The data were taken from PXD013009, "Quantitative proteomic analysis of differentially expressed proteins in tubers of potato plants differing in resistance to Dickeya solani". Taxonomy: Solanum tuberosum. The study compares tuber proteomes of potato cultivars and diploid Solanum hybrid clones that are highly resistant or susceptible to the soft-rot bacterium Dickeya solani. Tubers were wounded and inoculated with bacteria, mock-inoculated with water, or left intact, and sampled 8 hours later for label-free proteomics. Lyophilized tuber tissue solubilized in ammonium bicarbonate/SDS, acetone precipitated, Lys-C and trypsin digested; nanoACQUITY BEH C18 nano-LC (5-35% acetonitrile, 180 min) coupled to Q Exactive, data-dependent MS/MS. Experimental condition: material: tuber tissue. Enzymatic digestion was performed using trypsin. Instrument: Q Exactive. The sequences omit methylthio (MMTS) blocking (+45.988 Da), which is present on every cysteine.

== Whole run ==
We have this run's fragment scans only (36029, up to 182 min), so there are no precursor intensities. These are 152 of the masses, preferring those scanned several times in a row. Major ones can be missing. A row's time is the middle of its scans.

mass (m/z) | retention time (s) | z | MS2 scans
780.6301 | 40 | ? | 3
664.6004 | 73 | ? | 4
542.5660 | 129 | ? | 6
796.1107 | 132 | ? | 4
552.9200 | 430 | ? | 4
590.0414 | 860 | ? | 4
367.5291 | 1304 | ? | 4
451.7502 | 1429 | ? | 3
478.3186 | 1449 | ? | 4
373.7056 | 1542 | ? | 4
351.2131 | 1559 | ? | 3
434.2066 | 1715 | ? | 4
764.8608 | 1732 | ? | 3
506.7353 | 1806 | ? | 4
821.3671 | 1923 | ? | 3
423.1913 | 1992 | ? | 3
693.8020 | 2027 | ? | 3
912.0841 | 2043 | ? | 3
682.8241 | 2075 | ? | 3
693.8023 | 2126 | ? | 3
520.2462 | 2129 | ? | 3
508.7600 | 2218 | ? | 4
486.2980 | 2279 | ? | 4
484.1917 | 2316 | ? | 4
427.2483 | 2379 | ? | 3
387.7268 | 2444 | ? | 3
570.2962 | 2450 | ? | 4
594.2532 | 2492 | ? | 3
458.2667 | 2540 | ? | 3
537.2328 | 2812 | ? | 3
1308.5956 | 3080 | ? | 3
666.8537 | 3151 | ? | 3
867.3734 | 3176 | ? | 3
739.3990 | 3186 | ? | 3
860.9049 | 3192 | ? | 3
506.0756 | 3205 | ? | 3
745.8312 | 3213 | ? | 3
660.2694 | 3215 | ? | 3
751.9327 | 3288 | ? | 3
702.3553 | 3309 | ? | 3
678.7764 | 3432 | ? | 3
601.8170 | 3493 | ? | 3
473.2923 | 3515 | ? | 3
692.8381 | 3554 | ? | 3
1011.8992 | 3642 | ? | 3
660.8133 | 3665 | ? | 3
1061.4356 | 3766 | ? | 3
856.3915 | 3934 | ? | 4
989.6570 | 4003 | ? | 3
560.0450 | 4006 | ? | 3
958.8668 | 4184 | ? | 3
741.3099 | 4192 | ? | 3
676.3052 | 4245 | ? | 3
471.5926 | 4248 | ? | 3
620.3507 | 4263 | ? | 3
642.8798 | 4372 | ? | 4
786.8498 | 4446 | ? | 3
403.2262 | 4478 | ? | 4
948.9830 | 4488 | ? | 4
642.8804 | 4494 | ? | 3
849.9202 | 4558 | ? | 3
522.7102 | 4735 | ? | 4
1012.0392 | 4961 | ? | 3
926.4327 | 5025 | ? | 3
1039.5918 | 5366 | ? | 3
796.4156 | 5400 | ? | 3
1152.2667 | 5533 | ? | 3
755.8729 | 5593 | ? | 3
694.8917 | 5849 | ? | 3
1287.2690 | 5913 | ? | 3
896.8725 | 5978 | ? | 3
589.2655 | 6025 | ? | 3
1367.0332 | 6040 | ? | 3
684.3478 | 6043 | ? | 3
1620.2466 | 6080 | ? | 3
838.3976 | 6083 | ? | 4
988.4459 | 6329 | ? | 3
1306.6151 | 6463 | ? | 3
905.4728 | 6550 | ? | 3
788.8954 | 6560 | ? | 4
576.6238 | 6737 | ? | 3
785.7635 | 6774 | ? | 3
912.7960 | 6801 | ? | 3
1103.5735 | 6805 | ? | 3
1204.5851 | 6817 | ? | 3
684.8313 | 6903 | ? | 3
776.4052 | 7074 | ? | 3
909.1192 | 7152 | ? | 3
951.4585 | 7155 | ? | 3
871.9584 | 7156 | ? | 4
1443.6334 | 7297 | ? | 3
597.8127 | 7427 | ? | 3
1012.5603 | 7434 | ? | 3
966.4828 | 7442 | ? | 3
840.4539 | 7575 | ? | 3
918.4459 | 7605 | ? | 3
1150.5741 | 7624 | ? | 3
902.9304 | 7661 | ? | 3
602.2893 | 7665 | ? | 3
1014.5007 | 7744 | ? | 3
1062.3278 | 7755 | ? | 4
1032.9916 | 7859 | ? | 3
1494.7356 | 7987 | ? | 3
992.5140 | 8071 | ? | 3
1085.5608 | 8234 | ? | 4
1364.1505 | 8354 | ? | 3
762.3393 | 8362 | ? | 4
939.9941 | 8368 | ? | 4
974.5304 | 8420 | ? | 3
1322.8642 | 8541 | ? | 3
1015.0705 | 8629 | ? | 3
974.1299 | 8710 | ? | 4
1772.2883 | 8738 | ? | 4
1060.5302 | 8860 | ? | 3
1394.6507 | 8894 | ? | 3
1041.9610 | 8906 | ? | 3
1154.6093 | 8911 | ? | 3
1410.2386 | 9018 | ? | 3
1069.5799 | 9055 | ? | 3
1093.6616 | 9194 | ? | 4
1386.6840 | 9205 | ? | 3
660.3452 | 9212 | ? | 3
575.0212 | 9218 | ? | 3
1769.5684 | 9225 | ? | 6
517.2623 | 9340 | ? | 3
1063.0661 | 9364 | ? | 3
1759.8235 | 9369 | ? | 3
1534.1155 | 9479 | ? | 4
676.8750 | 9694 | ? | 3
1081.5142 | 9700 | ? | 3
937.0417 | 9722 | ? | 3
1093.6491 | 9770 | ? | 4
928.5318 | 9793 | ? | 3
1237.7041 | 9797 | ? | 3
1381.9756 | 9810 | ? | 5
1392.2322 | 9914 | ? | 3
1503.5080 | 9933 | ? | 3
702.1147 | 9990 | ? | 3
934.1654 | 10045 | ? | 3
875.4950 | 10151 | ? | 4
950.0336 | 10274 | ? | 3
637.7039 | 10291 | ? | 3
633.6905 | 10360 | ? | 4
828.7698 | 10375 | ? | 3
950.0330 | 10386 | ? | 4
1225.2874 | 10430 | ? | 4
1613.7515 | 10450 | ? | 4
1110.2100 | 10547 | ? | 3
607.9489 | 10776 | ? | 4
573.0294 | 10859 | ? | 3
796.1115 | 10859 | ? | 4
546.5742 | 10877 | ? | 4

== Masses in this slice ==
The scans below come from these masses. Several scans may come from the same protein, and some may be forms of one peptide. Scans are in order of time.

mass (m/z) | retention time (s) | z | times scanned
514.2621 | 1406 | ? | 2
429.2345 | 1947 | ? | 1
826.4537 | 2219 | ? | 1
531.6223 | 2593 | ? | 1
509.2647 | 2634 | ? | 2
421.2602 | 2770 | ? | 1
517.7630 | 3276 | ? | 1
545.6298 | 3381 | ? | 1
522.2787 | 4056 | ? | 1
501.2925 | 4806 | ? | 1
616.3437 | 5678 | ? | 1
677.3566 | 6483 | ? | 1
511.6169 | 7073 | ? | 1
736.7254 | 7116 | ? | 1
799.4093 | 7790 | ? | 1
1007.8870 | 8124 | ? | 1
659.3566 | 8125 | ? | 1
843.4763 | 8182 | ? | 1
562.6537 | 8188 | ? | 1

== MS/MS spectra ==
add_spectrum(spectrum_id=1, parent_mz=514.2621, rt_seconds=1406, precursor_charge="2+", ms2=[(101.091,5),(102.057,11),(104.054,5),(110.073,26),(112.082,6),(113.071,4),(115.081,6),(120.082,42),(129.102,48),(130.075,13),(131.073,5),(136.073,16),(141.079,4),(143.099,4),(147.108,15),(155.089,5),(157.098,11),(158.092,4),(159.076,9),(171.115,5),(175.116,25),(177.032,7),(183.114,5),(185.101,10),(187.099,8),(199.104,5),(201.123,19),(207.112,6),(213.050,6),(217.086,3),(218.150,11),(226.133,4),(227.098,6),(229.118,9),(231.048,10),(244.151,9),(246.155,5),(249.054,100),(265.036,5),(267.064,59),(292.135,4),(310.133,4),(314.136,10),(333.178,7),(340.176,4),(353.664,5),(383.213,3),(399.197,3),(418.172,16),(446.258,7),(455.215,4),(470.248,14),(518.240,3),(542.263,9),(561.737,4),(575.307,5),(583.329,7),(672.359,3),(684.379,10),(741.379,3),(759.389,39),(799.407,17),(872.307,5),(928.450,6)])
Top candidate: VEDTLSAHR [99%]
Peak assignments:
imm(H) 110.07
y1-NH3 158.09
y1 175.12
a2 201.12
b2 229.12
y3 383.21
y4 470.25
y5 583.33
y6 684.38
y7 799.41
y8 928.45

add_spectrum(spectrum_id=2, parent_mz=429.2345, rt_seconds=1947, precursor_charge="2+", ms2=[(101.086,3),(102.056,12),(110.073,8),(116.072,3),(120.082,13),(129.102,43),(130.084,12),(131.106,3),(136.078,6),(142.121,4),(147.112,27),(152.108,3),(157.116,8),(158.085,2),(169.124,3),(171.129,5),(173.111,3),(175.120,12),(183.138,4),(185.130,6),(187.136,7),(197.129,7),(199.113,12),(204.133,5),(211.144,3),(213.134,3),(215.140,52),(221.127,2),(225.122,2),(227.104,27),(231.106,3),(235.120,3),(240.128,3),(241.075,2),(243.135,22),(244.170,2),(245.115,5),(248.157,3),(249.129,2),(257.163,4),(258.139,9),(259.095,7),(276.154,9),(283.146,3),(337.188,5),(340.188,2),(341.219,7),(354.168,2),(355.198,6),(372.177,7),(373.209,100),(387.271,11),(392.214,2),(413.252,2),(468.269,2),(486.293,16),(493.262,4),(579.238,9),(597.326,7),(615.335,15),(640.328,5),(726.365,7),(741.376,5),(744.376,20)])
Top candidate: LEELPEK [99%]
Peak assignments:
imm(E) 102.06
y1-H2O 129.10
y1-NH3 130.08
y1 147.11
internal LP 211.14
a2 215.14
b2-H2O 225.12
internal PE 227.10
b2 243.14
internal EE 259.10
y2 276.15
internal ELP 340.19
b3-H2O 354.17
y3-H2O 355.20
b3 372.18
y3 373.21
y4 486.29
y5-H2O 597.33
y5 615.34
y6-H2O 726.37
y6 744.38

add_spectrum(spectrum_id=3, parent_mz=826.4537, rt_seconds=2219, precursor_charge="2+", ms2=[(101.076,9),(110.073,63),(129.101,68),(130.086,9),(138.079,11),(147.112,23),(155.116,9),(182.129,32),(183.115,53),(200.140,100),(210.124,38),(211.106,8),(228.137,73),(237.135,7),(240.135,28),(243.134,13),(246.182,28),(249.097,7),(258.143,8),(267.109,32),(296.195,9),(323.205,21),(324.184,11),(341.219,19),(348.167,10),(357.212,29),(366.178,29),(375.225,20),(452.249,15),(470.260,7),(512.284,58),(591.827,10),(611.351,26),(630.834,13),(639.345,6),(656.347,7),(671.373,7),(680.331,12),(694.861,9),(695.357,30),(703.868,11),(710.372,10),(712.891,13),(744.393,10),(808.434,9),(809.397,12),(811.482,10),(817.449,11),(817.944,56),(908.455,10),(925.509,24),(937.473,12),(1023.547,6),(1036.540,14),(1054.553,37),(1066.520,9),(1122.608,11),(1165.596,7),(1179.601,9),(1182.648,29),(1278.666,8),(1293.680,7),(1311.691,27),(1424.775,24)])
Top candidate: QVIEKENSIVHEVK [99%]
Peak assignments:
imm(H) 110.07
y1-H2O 129.10
y1-NH3 130.09
y1 147.11
a2 200.14
b2-H2O 210.12
b2-NH3 211.11
b2 228.14
internal VH 237.14
internal EK-H2O 240.14
internal IE 243.13
y2 246.18
internal HE-H2O 249.10
internal EK 258.14
internal HE 267.11
b3-H2O 323.21
b3 341.22
internal VHE-H2O 348.17
y3-H2O 357.21
internal VHE 366.18
y3 375.23
b4-H2O 452.25
b4 470.26
y4 512.28
y10²⁺ 591.83
y5 611.35
b11-NH3²⁺ 630.83
b11²⁺ 639.35
y11²⁺ 656.35
b12-H2O²⁺ 694.86
b12-NH3²⁺ 695.36
b12²⁺ 703.87
b6-NH3 710.37
y12²⁺ 712.89
b13-H2O²⁺ 744.39
precursor-H2O²⁺ 817.45
precursor-NH3²⁺ 817.94
y8 925.51
b9-H2O 1023.55
y9-H2O 1036.54
y9 1054.55
b10-H2O 1122.61
y10 1182.65
y11-H2O 1293.68
y11 1311.69
y12 1424.78

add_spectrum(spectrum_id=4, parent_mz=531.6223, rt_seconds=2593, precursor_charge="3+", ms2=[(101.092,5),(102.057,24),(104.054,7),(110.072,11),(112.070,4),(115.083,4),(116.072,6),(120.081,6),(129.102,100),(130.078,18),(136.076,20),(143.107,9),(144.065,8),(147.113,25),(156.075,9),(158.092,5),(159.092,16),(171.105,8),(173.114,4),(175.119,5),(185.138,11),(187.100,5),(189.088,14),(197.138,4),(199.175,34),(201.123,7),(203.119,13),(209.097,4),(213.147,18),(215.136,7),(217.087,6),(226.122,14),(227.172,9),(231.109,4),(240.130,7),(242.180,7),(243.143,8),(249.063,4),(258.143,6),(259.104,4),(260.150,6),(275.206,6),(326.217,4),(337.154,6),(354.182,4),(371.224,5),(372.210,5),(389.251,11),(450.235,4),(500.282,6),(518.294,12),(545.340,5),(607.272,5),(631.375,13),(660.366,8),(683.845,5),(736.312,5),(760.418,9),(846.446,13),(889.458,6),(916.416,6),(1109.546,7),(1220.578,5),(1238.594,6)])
Top candidate: LLKEGYEELENKK [99%]
Peak assignments:
y1-H2O 129.10
imm(Y) 136.08
y1 147.11
b2 227.17
y2 275.21
y3 389.25
y4-H2O 500.28
y4 518.29
y5 631.38
y11²⁺ 683.85
y6 760.42
y7 889.46
y9 1109.55
y10-H2O 1220.58
y10 1238.59

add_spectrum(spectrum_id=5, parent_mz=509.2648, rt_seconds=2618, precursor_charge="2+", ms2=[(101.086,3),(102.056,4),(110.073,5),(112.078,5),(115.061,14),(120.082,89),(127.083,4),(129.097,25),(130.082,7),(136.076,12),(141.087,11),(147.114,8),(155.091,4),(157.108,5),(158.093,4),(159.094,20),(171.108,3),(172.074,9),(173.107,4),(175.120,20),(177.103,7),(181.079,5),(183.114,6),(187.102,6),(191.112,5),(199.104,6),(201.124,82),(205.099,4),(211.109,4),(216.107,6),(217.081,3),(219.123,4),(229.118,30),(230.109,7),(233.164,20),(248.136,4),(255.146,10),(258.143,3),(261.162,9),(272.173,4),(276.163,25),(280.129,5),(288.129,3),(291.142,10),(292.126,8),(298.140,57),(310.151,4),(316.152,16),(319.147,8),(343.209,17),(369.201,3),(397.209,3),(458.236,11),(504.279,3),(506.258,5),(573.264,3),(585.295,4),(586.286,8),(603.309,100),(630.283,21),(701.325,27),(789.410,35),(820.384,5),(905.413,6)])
Top candidate: DLSVPTETR [99%]
Peak assignments:
imm(E) 102.06
y1-H2O 157.11
y1-NH3 158.09
y1 175.12
a2 201.12
b2-H2O 211.11
b2 229.12
b3-H2O 298.14
b3 316.15
b4-H2O 397.21
y4 506.26
y5-H2O 585.30
y5-NH3 586.29
y5 603.31
y7 789.41

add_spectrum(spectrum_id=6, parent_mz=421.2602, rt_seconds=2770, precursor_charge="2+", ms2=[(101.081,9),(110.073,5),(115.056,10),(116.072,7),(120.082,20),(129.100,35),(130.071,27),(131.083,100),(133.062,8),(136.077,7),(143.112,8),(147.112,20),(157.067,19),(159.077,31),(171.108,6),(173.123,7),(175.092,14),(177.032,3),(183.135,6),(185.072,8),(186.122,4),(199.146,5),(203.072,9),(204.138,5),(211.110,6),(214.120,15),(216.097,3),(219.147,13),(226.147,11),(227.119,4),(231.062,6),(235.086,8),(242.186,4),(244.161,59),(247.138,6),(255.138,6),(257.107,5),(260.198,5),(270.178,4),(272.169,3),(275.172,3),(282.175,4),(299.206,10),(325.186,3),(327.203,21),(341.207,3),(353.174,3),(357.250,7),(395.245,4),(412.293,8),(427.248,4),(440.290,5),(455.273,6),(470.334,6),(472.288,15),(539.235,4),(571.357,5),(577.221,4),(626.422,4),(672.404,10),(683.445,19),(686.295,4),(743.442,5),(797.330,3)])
Top candidate: SAGGVLLPK [99%]
Peak assignments:
a2 131.08
y1 147.11
b2 159.08
internal GGV 214.12
b3 216.10
y2 244.16
internal GVL 270.18
internal GGVL 327.20
y3 357.25
y4 470.33
y6 626.42
y7 683.45

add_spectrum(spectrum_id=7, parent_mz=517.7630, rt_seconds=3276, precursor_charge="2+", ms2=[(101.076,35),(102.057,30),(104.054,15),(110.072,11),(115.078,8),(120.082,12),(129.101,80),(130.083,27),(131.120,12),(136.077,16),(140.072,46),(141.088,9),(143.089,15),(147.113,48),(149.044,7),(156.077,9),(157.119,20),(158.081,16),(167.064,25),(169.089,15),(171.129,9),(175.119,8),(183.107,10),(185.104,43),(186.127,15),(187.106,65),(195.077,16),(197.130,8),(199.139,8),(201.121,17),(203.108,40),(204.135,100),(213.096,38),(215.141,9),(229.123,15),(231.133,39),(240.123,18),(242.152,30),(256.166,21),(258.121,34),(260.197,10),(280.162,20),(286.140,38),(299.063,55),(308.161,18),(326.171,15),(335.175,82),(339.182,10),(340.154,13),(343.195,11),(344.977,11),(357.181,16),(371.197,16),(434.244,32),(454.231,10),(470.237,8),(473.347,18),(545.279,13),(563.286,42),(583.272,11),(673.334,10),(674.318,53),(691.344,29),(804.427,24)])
Top candidate: ETLQEVMGK [99%]
Peak assignments:
a1 102.06
imm(M) 104.05
y1-H2O 129.10
y1 147.11
y2-NH3 187.11
y2 204.14
b3-H2O 326.17
y3 335.18
internal TLQ 343.20
y4 434.24
b4-H2O 454.23
y5-H2O 545.28
y5 563.29
b5-H2O 583.27
y6-H2O 673.33
y6-NH3 674.32
y6 691.34
y7 804.43

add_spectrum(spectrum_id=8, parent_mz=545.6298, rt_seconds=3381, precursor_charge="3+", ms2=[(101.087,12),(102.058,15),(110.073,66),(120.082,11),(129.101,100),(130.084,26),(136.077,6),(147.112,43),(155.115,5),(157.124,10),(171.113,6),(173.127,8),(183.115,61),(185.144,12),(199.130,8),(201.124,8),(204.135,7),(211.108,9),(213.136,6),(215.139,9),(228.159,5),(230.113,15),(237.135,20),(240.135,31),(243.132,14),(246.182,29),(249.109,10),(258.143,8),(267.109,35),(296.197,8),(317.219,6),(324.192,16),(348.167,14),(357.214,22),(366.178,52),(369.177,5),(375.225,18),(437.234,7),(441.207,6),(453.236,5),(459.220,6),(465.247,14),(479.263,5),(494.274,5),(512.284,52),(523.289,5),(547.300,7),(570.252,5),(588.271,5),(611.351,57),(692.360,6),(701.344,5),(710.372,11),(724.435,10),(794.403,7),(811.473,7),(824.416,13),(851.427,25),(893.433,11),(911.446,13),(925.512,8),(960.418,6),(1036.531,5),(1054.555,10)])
Against scan 3, the neutral mass is about 17.03 Da lighter. Shared peaks include that scan's y1, y2, y3, y4, y5, y8 and y9. Shifted by that mass: that scan's b2 to 211.11, b3 to 324.19, b4 to 453.24.
Top candidate: (pyro)-QVIEKENSIVHEVK [99%]
Peak assignments:
imm(H) 110.07
y1-NH3 130.08
y1 147.11
internal SI-CO 173.13
a2 183.12
internal SI 201.12
b2 211.11
internal IE-CO 215.14
internal VH 237.14
internal EK-H2O 240.14
internal IE 243.13
y2 246.18
internal EK 258.14
internal HE 267.11
a3 296.20
b3 324.19
internal VHE-H2O 348.17
y3-H2O 357.21
internal VHE 366.18
y3 375.23
b4 453.24
internal KENS 459.22
internal VHEV 465.25
internal IVHE 479.26
y4-H2O 494.27
y4 512.28
y5 611.35
b6-H2O 692.36
b6 710.37
y6 724.44
y7 811.47
b7 824.42
b8-H2O 893.43
b8 911.45
y8 925.51
y9 1054.56

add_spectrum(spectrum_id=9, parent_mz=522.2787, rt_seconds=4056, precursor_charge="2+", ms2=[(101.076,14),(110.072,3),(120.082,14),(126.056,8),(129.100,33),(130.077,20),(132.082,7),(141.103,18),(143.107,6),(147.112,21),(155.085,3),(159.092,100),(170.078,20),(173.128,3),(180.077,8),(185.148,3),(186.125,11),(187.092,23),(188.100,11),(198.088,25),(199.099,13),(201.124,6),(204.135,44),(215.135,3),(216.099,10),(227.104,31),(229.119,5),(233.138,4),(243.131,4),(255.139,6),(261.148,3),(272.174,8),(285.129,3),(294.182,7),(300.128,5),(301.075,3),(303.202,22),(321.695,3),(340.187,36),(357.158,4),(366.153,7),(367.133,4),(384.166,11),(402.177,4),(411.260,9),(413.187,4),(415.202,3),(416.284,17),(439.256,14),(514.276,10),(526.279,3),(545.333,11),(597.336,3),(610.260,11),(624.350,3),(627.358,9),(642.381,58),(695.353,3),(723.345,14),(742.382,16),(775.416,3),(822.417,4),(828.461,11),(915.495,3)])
Top candidate: QSWPELVGK [99%]
Peak assignments:
y1 147.11
imm(W) 159.09
y2-H2O 186.13
a2 188.10
b2-H2O 198.09
y2 204.14
b2 216.10
internal PE 227.10
y3 303.20
y6²⁺ 321.70
internal PEL 340.19
b3-H2O 384.17
b3 402.18
y4 416.28
internal PELV 439.26
y5 545.33
b5-H2O 610.26
y6 642.38
b6-H2O 723.35
b7-H2O 822.42
y7 828.46
y8 915.50

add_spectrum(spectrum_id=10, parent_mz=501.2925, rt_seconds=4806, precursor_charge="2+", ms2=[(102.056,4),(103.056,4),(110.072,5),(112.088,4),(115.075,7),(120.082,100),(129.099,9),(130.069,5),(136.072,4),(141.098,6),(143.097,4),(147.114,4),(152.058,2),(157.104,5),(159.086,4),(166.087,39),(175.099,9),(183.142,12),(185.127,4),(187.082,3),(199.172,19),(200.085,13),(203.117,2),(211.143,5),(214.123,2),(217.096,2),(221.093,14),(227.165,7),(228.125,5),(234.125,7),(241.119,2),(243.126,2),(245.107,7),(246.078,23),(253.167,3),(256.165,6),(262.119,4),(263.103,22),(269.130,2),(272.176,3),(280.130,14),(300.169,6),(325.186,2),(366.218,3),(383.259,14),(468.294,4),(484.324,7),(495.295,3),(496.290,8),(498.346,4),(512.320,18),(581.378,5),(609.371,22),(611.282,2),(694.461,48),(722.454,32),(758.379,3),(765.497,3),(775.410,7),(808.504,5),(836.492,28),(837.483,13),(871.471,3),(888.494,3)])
Top candidate: LLREPINF [99%]
Peak assignments:
imm(E) 102.06
imm(R-NH3) 112.09
imm(F) 120.08
y1 166.09
internal PI 211.14
y2-H2O 262.12
y2-NH3 263.10
y2 280.13
internal PIN 325.19
a4 484.32
b4-NH3 495.30
internal LREP 496.29
b4 512.32
a5 581.38
b5 609.37
a6 694.46
b6 722.45
y6-NH3 758.38
y6 775.41
a7 808.50
b7 836.49
y7-NH3 871.47
y7 888.49

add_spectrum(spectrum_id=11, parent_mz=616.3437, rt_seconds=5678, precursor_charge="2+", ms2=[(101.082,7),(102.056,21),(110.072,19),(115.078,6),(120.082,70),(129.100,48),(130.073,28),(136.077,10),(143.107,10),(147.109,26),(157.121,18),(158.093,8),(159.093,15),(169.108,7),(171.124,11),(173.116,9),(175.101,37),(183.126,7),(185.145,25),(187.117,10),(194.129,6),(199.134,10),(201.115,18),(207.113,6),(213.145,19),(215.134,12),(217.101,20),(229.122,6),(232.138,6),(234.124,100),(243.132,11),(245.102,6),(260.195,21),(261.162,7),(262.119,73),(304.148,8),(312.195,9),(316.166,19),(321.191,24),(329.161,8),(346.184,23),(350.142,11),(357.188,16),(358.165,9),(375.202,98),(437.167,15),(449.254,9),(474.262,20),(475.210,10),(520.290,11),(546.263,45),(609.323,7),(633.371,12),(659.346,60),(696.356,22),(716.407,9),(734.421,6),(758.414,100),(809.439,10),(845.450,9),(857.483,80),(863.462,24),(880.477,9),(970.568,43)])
Top candidate: NFLVVLAENGR [99%]
Peak assignments:
imm(E) 102.06
imm(F) 120.08
y1-NH3 158.09
y2 232.14
a2 234.12
internal FL 261.16
b2 262.12
y3 346.18
b3-H2O 357.19
b3 375.20
y5 546.26
y6 659.35
y7 758.41
y8 857.48
y9 970.57

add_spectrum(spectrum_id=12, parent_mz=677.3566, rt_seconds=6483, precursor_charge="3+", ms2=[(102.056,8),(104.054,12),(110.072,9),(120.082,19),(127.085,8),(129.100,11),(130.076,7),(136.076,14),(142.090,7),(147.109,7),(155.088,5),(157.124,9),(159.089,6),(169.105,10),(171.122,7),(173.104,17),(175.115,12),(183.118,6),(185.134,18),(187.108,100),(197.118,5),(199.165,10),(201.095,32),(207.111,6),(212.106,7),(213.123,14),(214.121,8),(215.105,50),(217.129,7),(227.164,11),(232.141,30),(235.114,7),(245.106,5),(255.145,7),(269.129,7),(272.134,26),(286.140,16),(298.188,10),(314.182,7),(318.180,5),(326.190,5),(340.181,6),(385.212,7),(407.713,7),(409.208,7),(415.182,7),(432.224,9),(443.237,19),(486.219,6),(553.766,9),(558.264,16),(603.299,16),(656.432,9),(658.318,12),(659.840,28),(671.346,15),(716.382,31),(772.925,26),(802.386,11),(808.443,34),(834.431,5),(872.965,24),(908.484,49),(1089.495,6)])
Top candidate: DVAEALLLVYERPEAEGR [99%]
Peak assignments:
imm(E) 102.06
imm(Y) 136.08
a2 187.11
b2 215.11
y2 232.14
b3 286.14
y7²⁺ 407.71
b4 415.18
y4 432.22
b5 486.22
y9²⁺ 553.77
y10²⁺ 603.30
y6 658.32
y11²⁺ 659.84
precursor-H2O³⁺ 671.35
y12²⁺ 716.38
y13²⁺ 772.93
y14²⁺ 808.44
y15²⁺ 872.97
y16²⁺ 908.48
y9-NH3 1089.50

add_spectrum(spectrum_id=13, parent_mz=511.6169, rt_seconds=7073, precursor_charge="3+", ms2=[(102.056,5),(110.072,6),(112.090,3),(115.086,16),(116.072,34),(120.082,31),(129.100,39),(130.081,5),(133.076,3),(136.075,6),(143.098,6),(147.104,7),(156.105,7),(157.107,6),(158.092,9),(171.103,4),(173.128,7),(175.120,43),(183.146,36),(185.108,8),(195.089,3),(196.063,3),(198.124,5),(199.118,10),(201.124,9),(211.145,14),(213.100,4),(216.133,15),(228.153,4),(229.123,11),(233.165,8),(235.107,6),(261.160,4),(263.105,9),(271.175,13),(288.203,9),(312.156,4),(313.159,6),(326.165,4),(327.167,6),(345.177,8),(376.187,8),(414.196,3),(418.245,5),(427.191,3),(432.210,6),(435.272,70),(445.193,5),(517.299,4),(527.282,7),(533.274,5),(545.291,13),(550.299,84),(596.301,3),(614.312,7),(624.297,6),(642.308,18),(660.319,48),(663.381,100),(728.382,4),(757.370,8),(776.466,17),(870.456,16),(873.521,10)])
Top candidate: SKESLDPLLDFLR [99%]
Peak assignments:
imm(E) 102.06
imm(F) 120.08
y1-H2O 157.11
y1-NH3 158.09
internal SL-CO 173.13
y1 175.12
b2-H2O 198.12
internal SL 201.12
internal PL 211.15
b2 216.13
internal FL-CO 233.17
internal FL 261.16
y2-NH3 271.18
y2 288.20
b3-H2O 327.17
b3 345.18
internal LDF 376.19
b4-H2O 414.20
y3-NH3 418.25
b4 432.21
y3 435.27
internal ESLD 445.19
a5 517.30
b5-H2O 527.28
y4-NH3 533.27
b5 545.29
y4 550.30
b11-H2O²⁺ 614.31
b6-H2O 642.31
b6 660.32
y5 663.38
b7 757.37
y6 776.47
b8 870.46
y7 873.52

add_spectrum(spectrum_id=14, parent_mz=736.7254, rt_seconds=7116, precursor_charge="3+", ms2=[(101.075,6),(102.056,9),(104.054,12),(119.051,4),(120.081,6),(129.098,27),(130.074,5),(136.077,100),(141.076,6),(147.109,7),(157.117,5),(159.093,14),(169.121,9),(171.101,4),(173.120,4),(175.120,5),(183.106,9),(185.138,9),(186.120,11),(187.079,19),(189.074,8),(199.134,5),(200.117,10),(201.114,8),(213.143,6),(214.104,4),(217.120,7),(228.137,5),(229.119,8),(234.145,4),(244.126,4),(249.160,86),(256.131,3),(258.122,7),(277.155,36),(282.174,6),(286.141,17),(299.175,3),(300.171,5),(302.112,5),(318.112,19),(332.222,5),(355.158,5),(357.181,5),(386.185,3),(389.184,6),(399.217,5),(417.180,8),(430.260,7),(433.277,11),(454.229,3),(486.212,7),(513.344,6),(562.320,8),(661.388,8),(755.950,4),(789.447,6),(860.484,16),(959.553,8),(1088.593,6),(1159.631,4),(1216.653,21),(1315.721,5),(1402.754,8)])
Top candidate: YLMGEVLSVGAEVAQVETGKK [99%]
Peak assignments:
imm(E) 102.06
imm(M) 104.05
imm(Y) 136.08
internal EV 229.12
a2 249.16
b2 277.16
internal GEV 286.14
internal MGE 318.11
internal MGEV 417.18
y4 433.28
y5 562.32
y6 661.39
y7 789.45
y8 860.48
y9 959.55
y10 1088.59
y11 1159.63
y12 1216.65
y13 1315.72
y14 1402.75

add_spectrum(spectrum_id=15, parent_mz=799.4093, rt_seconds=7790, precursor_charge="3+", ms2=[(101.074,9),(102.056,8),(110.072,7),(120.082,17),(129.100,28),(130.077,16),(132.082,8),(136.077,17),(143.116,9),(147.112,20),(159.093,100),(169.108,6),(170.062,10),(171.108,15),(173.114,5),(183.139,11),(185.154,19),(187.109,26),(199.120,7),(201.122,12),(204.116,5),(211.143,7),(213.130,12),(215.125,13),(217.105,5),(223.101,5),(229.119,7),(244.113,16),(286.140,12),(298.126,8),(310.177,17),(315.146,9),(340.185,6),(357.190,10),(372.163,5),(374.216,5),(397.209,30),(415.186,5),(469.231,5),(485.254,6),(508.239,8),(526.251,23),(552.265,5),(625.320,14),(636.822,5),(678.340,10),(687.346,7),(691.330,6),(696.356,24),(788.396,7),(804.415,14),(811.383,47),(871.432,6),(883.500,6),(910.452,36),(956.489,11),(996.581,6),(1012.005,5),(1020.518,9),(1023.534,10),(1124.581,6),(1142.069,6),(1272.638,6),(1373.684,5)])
Top candidate: LGWQYRPLEETLVDAVESYK [99%]
Peak assignments:
imm(E) 102.06
imm(Y) 136.08
a2 143.12
y1 147.11
imm(W) 159.09
internal VE-CO 201.12
internal PL 211.14
internal VE 229.12
internal VDA 286.14
y2 310.18
internal WQ 315.15
internal PLE 340.19
b3 357.19
y3 397.21
internal PLEE 469.23
b4 485.25
y4-H2O 508.24
y4 526.25
y5 625.32
b10²⁺ 636.82
y6-H2O 678.34
b11²⁺ 687.35
y6 696.36
y14-NH3²⁺ 788.40
b6 804.42
y7 811.38
y8 910.45
y16²⁺ 956.49
y17-NH3²⁺ 1012.01
y17²⁺ 1020.52
y9 1023.53
y10 1124.58
y19²⁺ 1142.07
b10 1272.64
b11 1373.68

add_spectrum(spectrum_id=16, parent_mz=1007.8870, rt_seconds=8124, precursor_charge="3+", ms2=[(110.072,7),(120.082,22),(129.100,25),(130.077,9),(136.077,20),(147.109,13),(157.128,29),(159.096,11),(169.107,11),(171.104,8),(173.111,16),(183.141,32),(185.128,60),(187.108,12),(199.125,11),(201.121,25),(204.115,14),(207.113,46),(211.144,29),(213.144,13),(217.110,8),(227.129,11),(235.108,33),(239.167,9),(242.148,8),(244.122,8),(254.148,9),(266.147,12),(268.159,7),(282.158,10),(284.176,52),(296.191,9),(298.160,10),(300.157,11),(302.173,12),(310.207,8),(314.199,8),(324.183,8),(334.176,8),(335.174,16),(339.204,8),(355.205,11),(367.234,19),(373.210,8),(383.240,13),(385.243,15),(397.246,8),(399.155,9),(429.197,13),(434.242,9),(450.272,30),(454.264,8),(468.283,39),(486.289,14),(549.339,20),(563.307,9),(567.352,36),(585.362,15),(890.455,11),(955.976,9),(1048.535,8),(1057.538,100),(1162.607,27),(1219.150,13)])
Top candidate: AIVTTVIPIPPEEEKELKETLQEVMGK [90%]
Peak assignments:
y1-H2O 129.10
b2 185.13
y2-NH3 187.11
internal VTT 302.17
y3 335.17
b4-H2O 367.23
b4 385.24
y4 434.24
b5-H2O 468.28
b5 486.29
b6-H2O 567.35
b6 585.36
y18-H2O²⁺ 1048.54
y18²⁺ 1057.54
y10 1162.61
y21²⁺ 1219.15

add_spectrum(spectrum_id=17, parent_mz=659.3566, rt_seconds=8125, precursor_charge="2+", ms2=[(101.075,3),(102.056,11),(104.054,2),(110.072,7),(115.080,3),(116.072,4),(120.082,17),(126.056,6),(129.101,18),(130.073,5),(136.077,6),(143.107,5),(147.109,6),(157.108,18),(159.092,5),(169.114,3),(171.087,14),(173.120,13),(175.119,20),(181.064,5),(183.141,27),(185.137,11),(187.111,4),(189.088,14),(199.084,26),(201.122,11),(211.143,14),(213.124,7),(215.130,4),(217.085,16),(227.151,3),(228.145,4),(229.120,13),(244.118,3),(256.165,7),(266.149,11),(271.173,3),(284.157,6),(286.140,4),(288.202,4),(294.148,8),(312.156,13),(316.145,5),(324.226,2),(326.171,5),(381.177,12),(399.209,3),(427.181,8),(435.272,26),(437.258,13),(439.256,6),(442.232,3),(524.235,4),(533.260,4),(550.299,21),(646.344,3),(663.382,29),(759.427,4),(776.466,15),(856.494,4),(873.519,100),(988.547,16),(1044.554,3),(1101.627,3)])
Against scan 13, the neutral mass is about 215.13 Da lighter. Recurring here: scan 13's y1, y2, y3, y4, y5, y6 and y7. Shifted by that mass: scan 13's b4 to 217.09 (b2 here).
Top candidate: ESLDPLLDFLR [99%]
Peak assignments:
a1 102.06
imm(F) 120.08
y1-H2O 157.11
y1 175.12
a2 189.09
internal SL 201.12
internal PL 211.14
b2 217.09
internal LD 229.12
y2-NH3 271.17
y2 288.20
b3-H2O 312.16
internal PLL 324.23
internal LDP 326.17
b4-H2O 427.18
y3 435.27
y7²⁺ 437.26
internal LDPL 439.26
b5-H2O 524.24
y4 550.30
y5 663.38
y6 776.47
y7-NH3 856.49
y7 873.52
y8 988.55
y9 1101.63

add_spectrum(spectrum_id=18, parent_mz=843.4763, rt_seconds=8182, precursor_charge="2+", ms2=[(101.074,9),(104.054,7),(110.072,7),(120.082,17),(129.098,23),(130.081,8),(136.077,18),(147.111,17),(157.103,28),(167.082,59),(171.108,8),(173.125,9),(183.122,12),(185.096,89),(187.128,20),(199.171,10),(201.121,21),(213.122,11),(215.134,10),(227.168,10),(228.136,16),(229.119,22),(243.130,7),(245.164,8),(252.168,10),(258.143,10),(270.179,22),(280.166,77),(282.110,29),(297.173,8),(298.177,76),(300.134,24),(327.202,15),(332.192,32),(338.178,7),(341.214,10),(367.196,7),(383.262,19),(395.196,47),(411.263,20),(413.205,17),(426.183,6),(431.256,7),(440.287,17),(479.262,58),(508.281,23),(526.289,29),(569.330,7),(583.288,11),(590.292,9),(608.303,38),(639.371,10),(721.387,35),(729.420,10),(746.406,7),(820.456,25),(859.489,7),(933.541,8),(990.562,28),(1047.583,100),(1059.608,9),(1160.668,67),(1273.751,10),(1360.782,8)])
Top candidate: IDPSILGGLVIEFGQK [99%]
Peak assignments:
imm(F) 120.08
y1 147.11
a2 201.12
internal LGG 228.14
b2 229.12
y2-NH3 258.14
internal GLV 270.18
a3 298.18
internal GGLV 327.20
y3 332.19
b4-H2O 395.20
internal PSIL 411.26
b4 413.21
y4 479.26
b5-H2O 508.28
b5 526.29
y5-H2O 590.29
y5 608.30
b6 639.37
y6 721.39
y14²⁺ 729.42
y7 820.46
y8 933.54
y9 990.56
y10 1047.58
y11 1160.67
y12 1273.75
y13 1360.78

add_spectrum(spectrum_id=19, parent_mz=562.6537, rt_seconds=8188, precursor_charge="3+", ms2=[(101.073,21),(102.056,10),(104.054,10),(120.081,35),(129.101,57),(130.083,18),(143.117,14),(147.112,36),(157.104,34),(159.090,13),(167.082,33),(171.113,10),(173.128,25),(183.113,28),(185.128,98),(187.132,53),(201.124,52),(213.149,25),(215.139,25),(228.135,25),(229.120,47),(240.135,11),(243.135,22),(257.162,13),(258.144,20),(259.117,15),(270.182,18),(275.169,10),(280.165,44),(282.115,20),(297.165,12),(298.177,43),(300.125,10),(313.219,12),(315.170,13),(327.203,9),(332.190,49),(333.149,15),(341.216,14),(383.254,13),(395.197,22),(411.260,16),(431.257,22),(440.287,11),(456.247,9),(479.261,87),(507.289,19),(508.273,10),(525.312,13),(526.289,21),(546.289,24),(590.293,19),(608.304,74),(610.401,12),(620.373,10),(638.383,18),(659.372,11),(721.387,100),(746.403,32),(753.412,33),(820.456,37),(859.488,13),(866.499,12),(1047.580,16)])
Same neutral mass as scan 18, in a different charge state and at about the same time. Shared peaks include that scan's b5, y1, y3, y4, y5, y6, y7 and y10.
Top candidate: IDPSILGGLVIEFGQK [99%]
Peak assignments:
imm(E) 102.06
imm(F) 120.08
y1-H2O 129.10
internal LG-CO 143.12
y1 147.11
internal LG 171.11
a2 201.12
internal IE-CO 215.14
internal LGG 228.14
b2 229.12
y4²⁺ 240.14
internal IE 243.14
y2-H2O 257.16
y2-NH3 258.14
internal GLV 270.18
y2 275.17
a3 298.18
y3-NH3 315.17
internal GGLV 327.20
y3 332.19
internal ILGG 341.22
b4-H2O 395.20
internal PSIL 411.26
y4 479.26
b5-H2O 508.27
b5 526.29
y5-H2O 590.29
y5 608.30
y6 721.39
b8 753.41
y7 820.46
b9 866.50
y10 1047.58

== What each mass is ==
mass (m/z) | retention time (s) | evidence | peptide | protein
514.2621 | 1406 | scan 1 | VEDTLSAHR | Sucrose synthase (A0ABQ7U0Q3)
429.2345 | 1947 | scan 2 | LEELPEK | Uncharacterized protein (A0ABQ7WP49)
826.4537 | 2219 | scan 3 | QVIEKENSIVHEVK | Proteinase inhibitor I (Q3S492)
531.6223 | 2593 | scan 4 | LLKEGYEELENKK | NAD-dependent epimerase/dehydratase domain-containing protein (A0ABQ7V7W4)
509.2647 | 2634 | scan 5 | DLSVPTETR | ATP synthase subunit O, mitochondrial (M1A9C1)
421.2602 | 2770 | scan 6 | SAGGVLLPK | Uncharacterized protein (A0ABQ7WP49)
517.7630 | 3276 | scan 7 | ETLQEVMGK | ATP synthase subunit O, mitochondrial (M1A9C1)
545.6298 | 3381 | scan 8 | (pyro)-QVIEKENSIVHEVK | Proteinase inhibitor I (Q3S492)
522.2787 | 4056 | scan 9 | QSWPELVGK | Proteinase inhibitor I (Q3S492)
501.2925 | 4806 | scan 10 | LLREPINF | ATP synthase subunit O, mitochondrial (M1A9C1)
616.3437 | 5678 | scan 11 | NFLVVLAENGR | ATP synthase subunit O, mitochondrial (M1A9C1)
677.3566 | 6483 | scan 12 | DVAEALLLVYERPEAEGR | NAD-dependent epimerase/dehydratase domain-containing protein (A0ABQ7V7W4)
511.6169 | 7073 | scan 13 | SKESLDPLLDFLR | Sucrose synthase (A0ABQ7U0Q3)
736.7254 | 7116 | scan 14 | YLMGEVLSVGAEVAQVETGKK | Uncharacterized protein (A0ABQ7WP49)
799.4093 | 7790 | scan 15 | LGWQYRPLEETLVDAVESYK | NAD-dependent epimerase/dehydratase domain-containing protein (A0ABQ7V7W4)
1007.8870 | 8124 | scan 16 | AIVTTVIPIPPEEEKELKETLQEVMGK | ATP synthase subunit O, mitochondrial (M1A9C1)
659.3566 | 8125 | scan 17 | ESLDPLLDFLR | Sucrose synthase (A0ABQ7U0Q3)
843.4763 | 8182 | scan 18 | IDPSILGGLVIEFGQK | ATP synthase subunit O, mitochondrial (M1A9C1)
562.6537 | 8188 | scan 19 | IDPSILGGLVIEFGQK | ATP synthase subunit O, mitochondrial (M1A9C1)

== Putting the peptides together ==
- Scans 1, 13 and 17: 3 peptides of Sucrose synthase (KY290_038582, A0ABQ7U0Q3). These scans cover residues 16-24 and 173-185 of its 811 residues.
- Scans 2, 6 and 14: 3 peptides of Uncharacterized protein (KY290_002110, A0ABQ7WP49). These scans cover residues 60-75 and 83-103 of its 135 residues.
- Scans 3, 8 and 9: 2 peptides of Proteinase inhibitor I (Q3S492). These scans cover residues 55-63 and 70-83 of its 117 residues.
- Scans 4, 12 and 15: 3 peptides of NAD-dependent epimerase/dehydratase domain-containing protein (KY290_022935, A0ABQ7V7W4). These scans cover residues 212-224, 232-249 and 296-315 of its 321 residues.
- Scans 5, 7, 10, 11, 16, 18 and 19: 6 peptides of ATP synthase subunit O, mitochondrial (LOC102592995, M1A9C1). These scans cover residues 104-112, 131-141, 165-191, 201-216 and 232-239 of its 239 residues.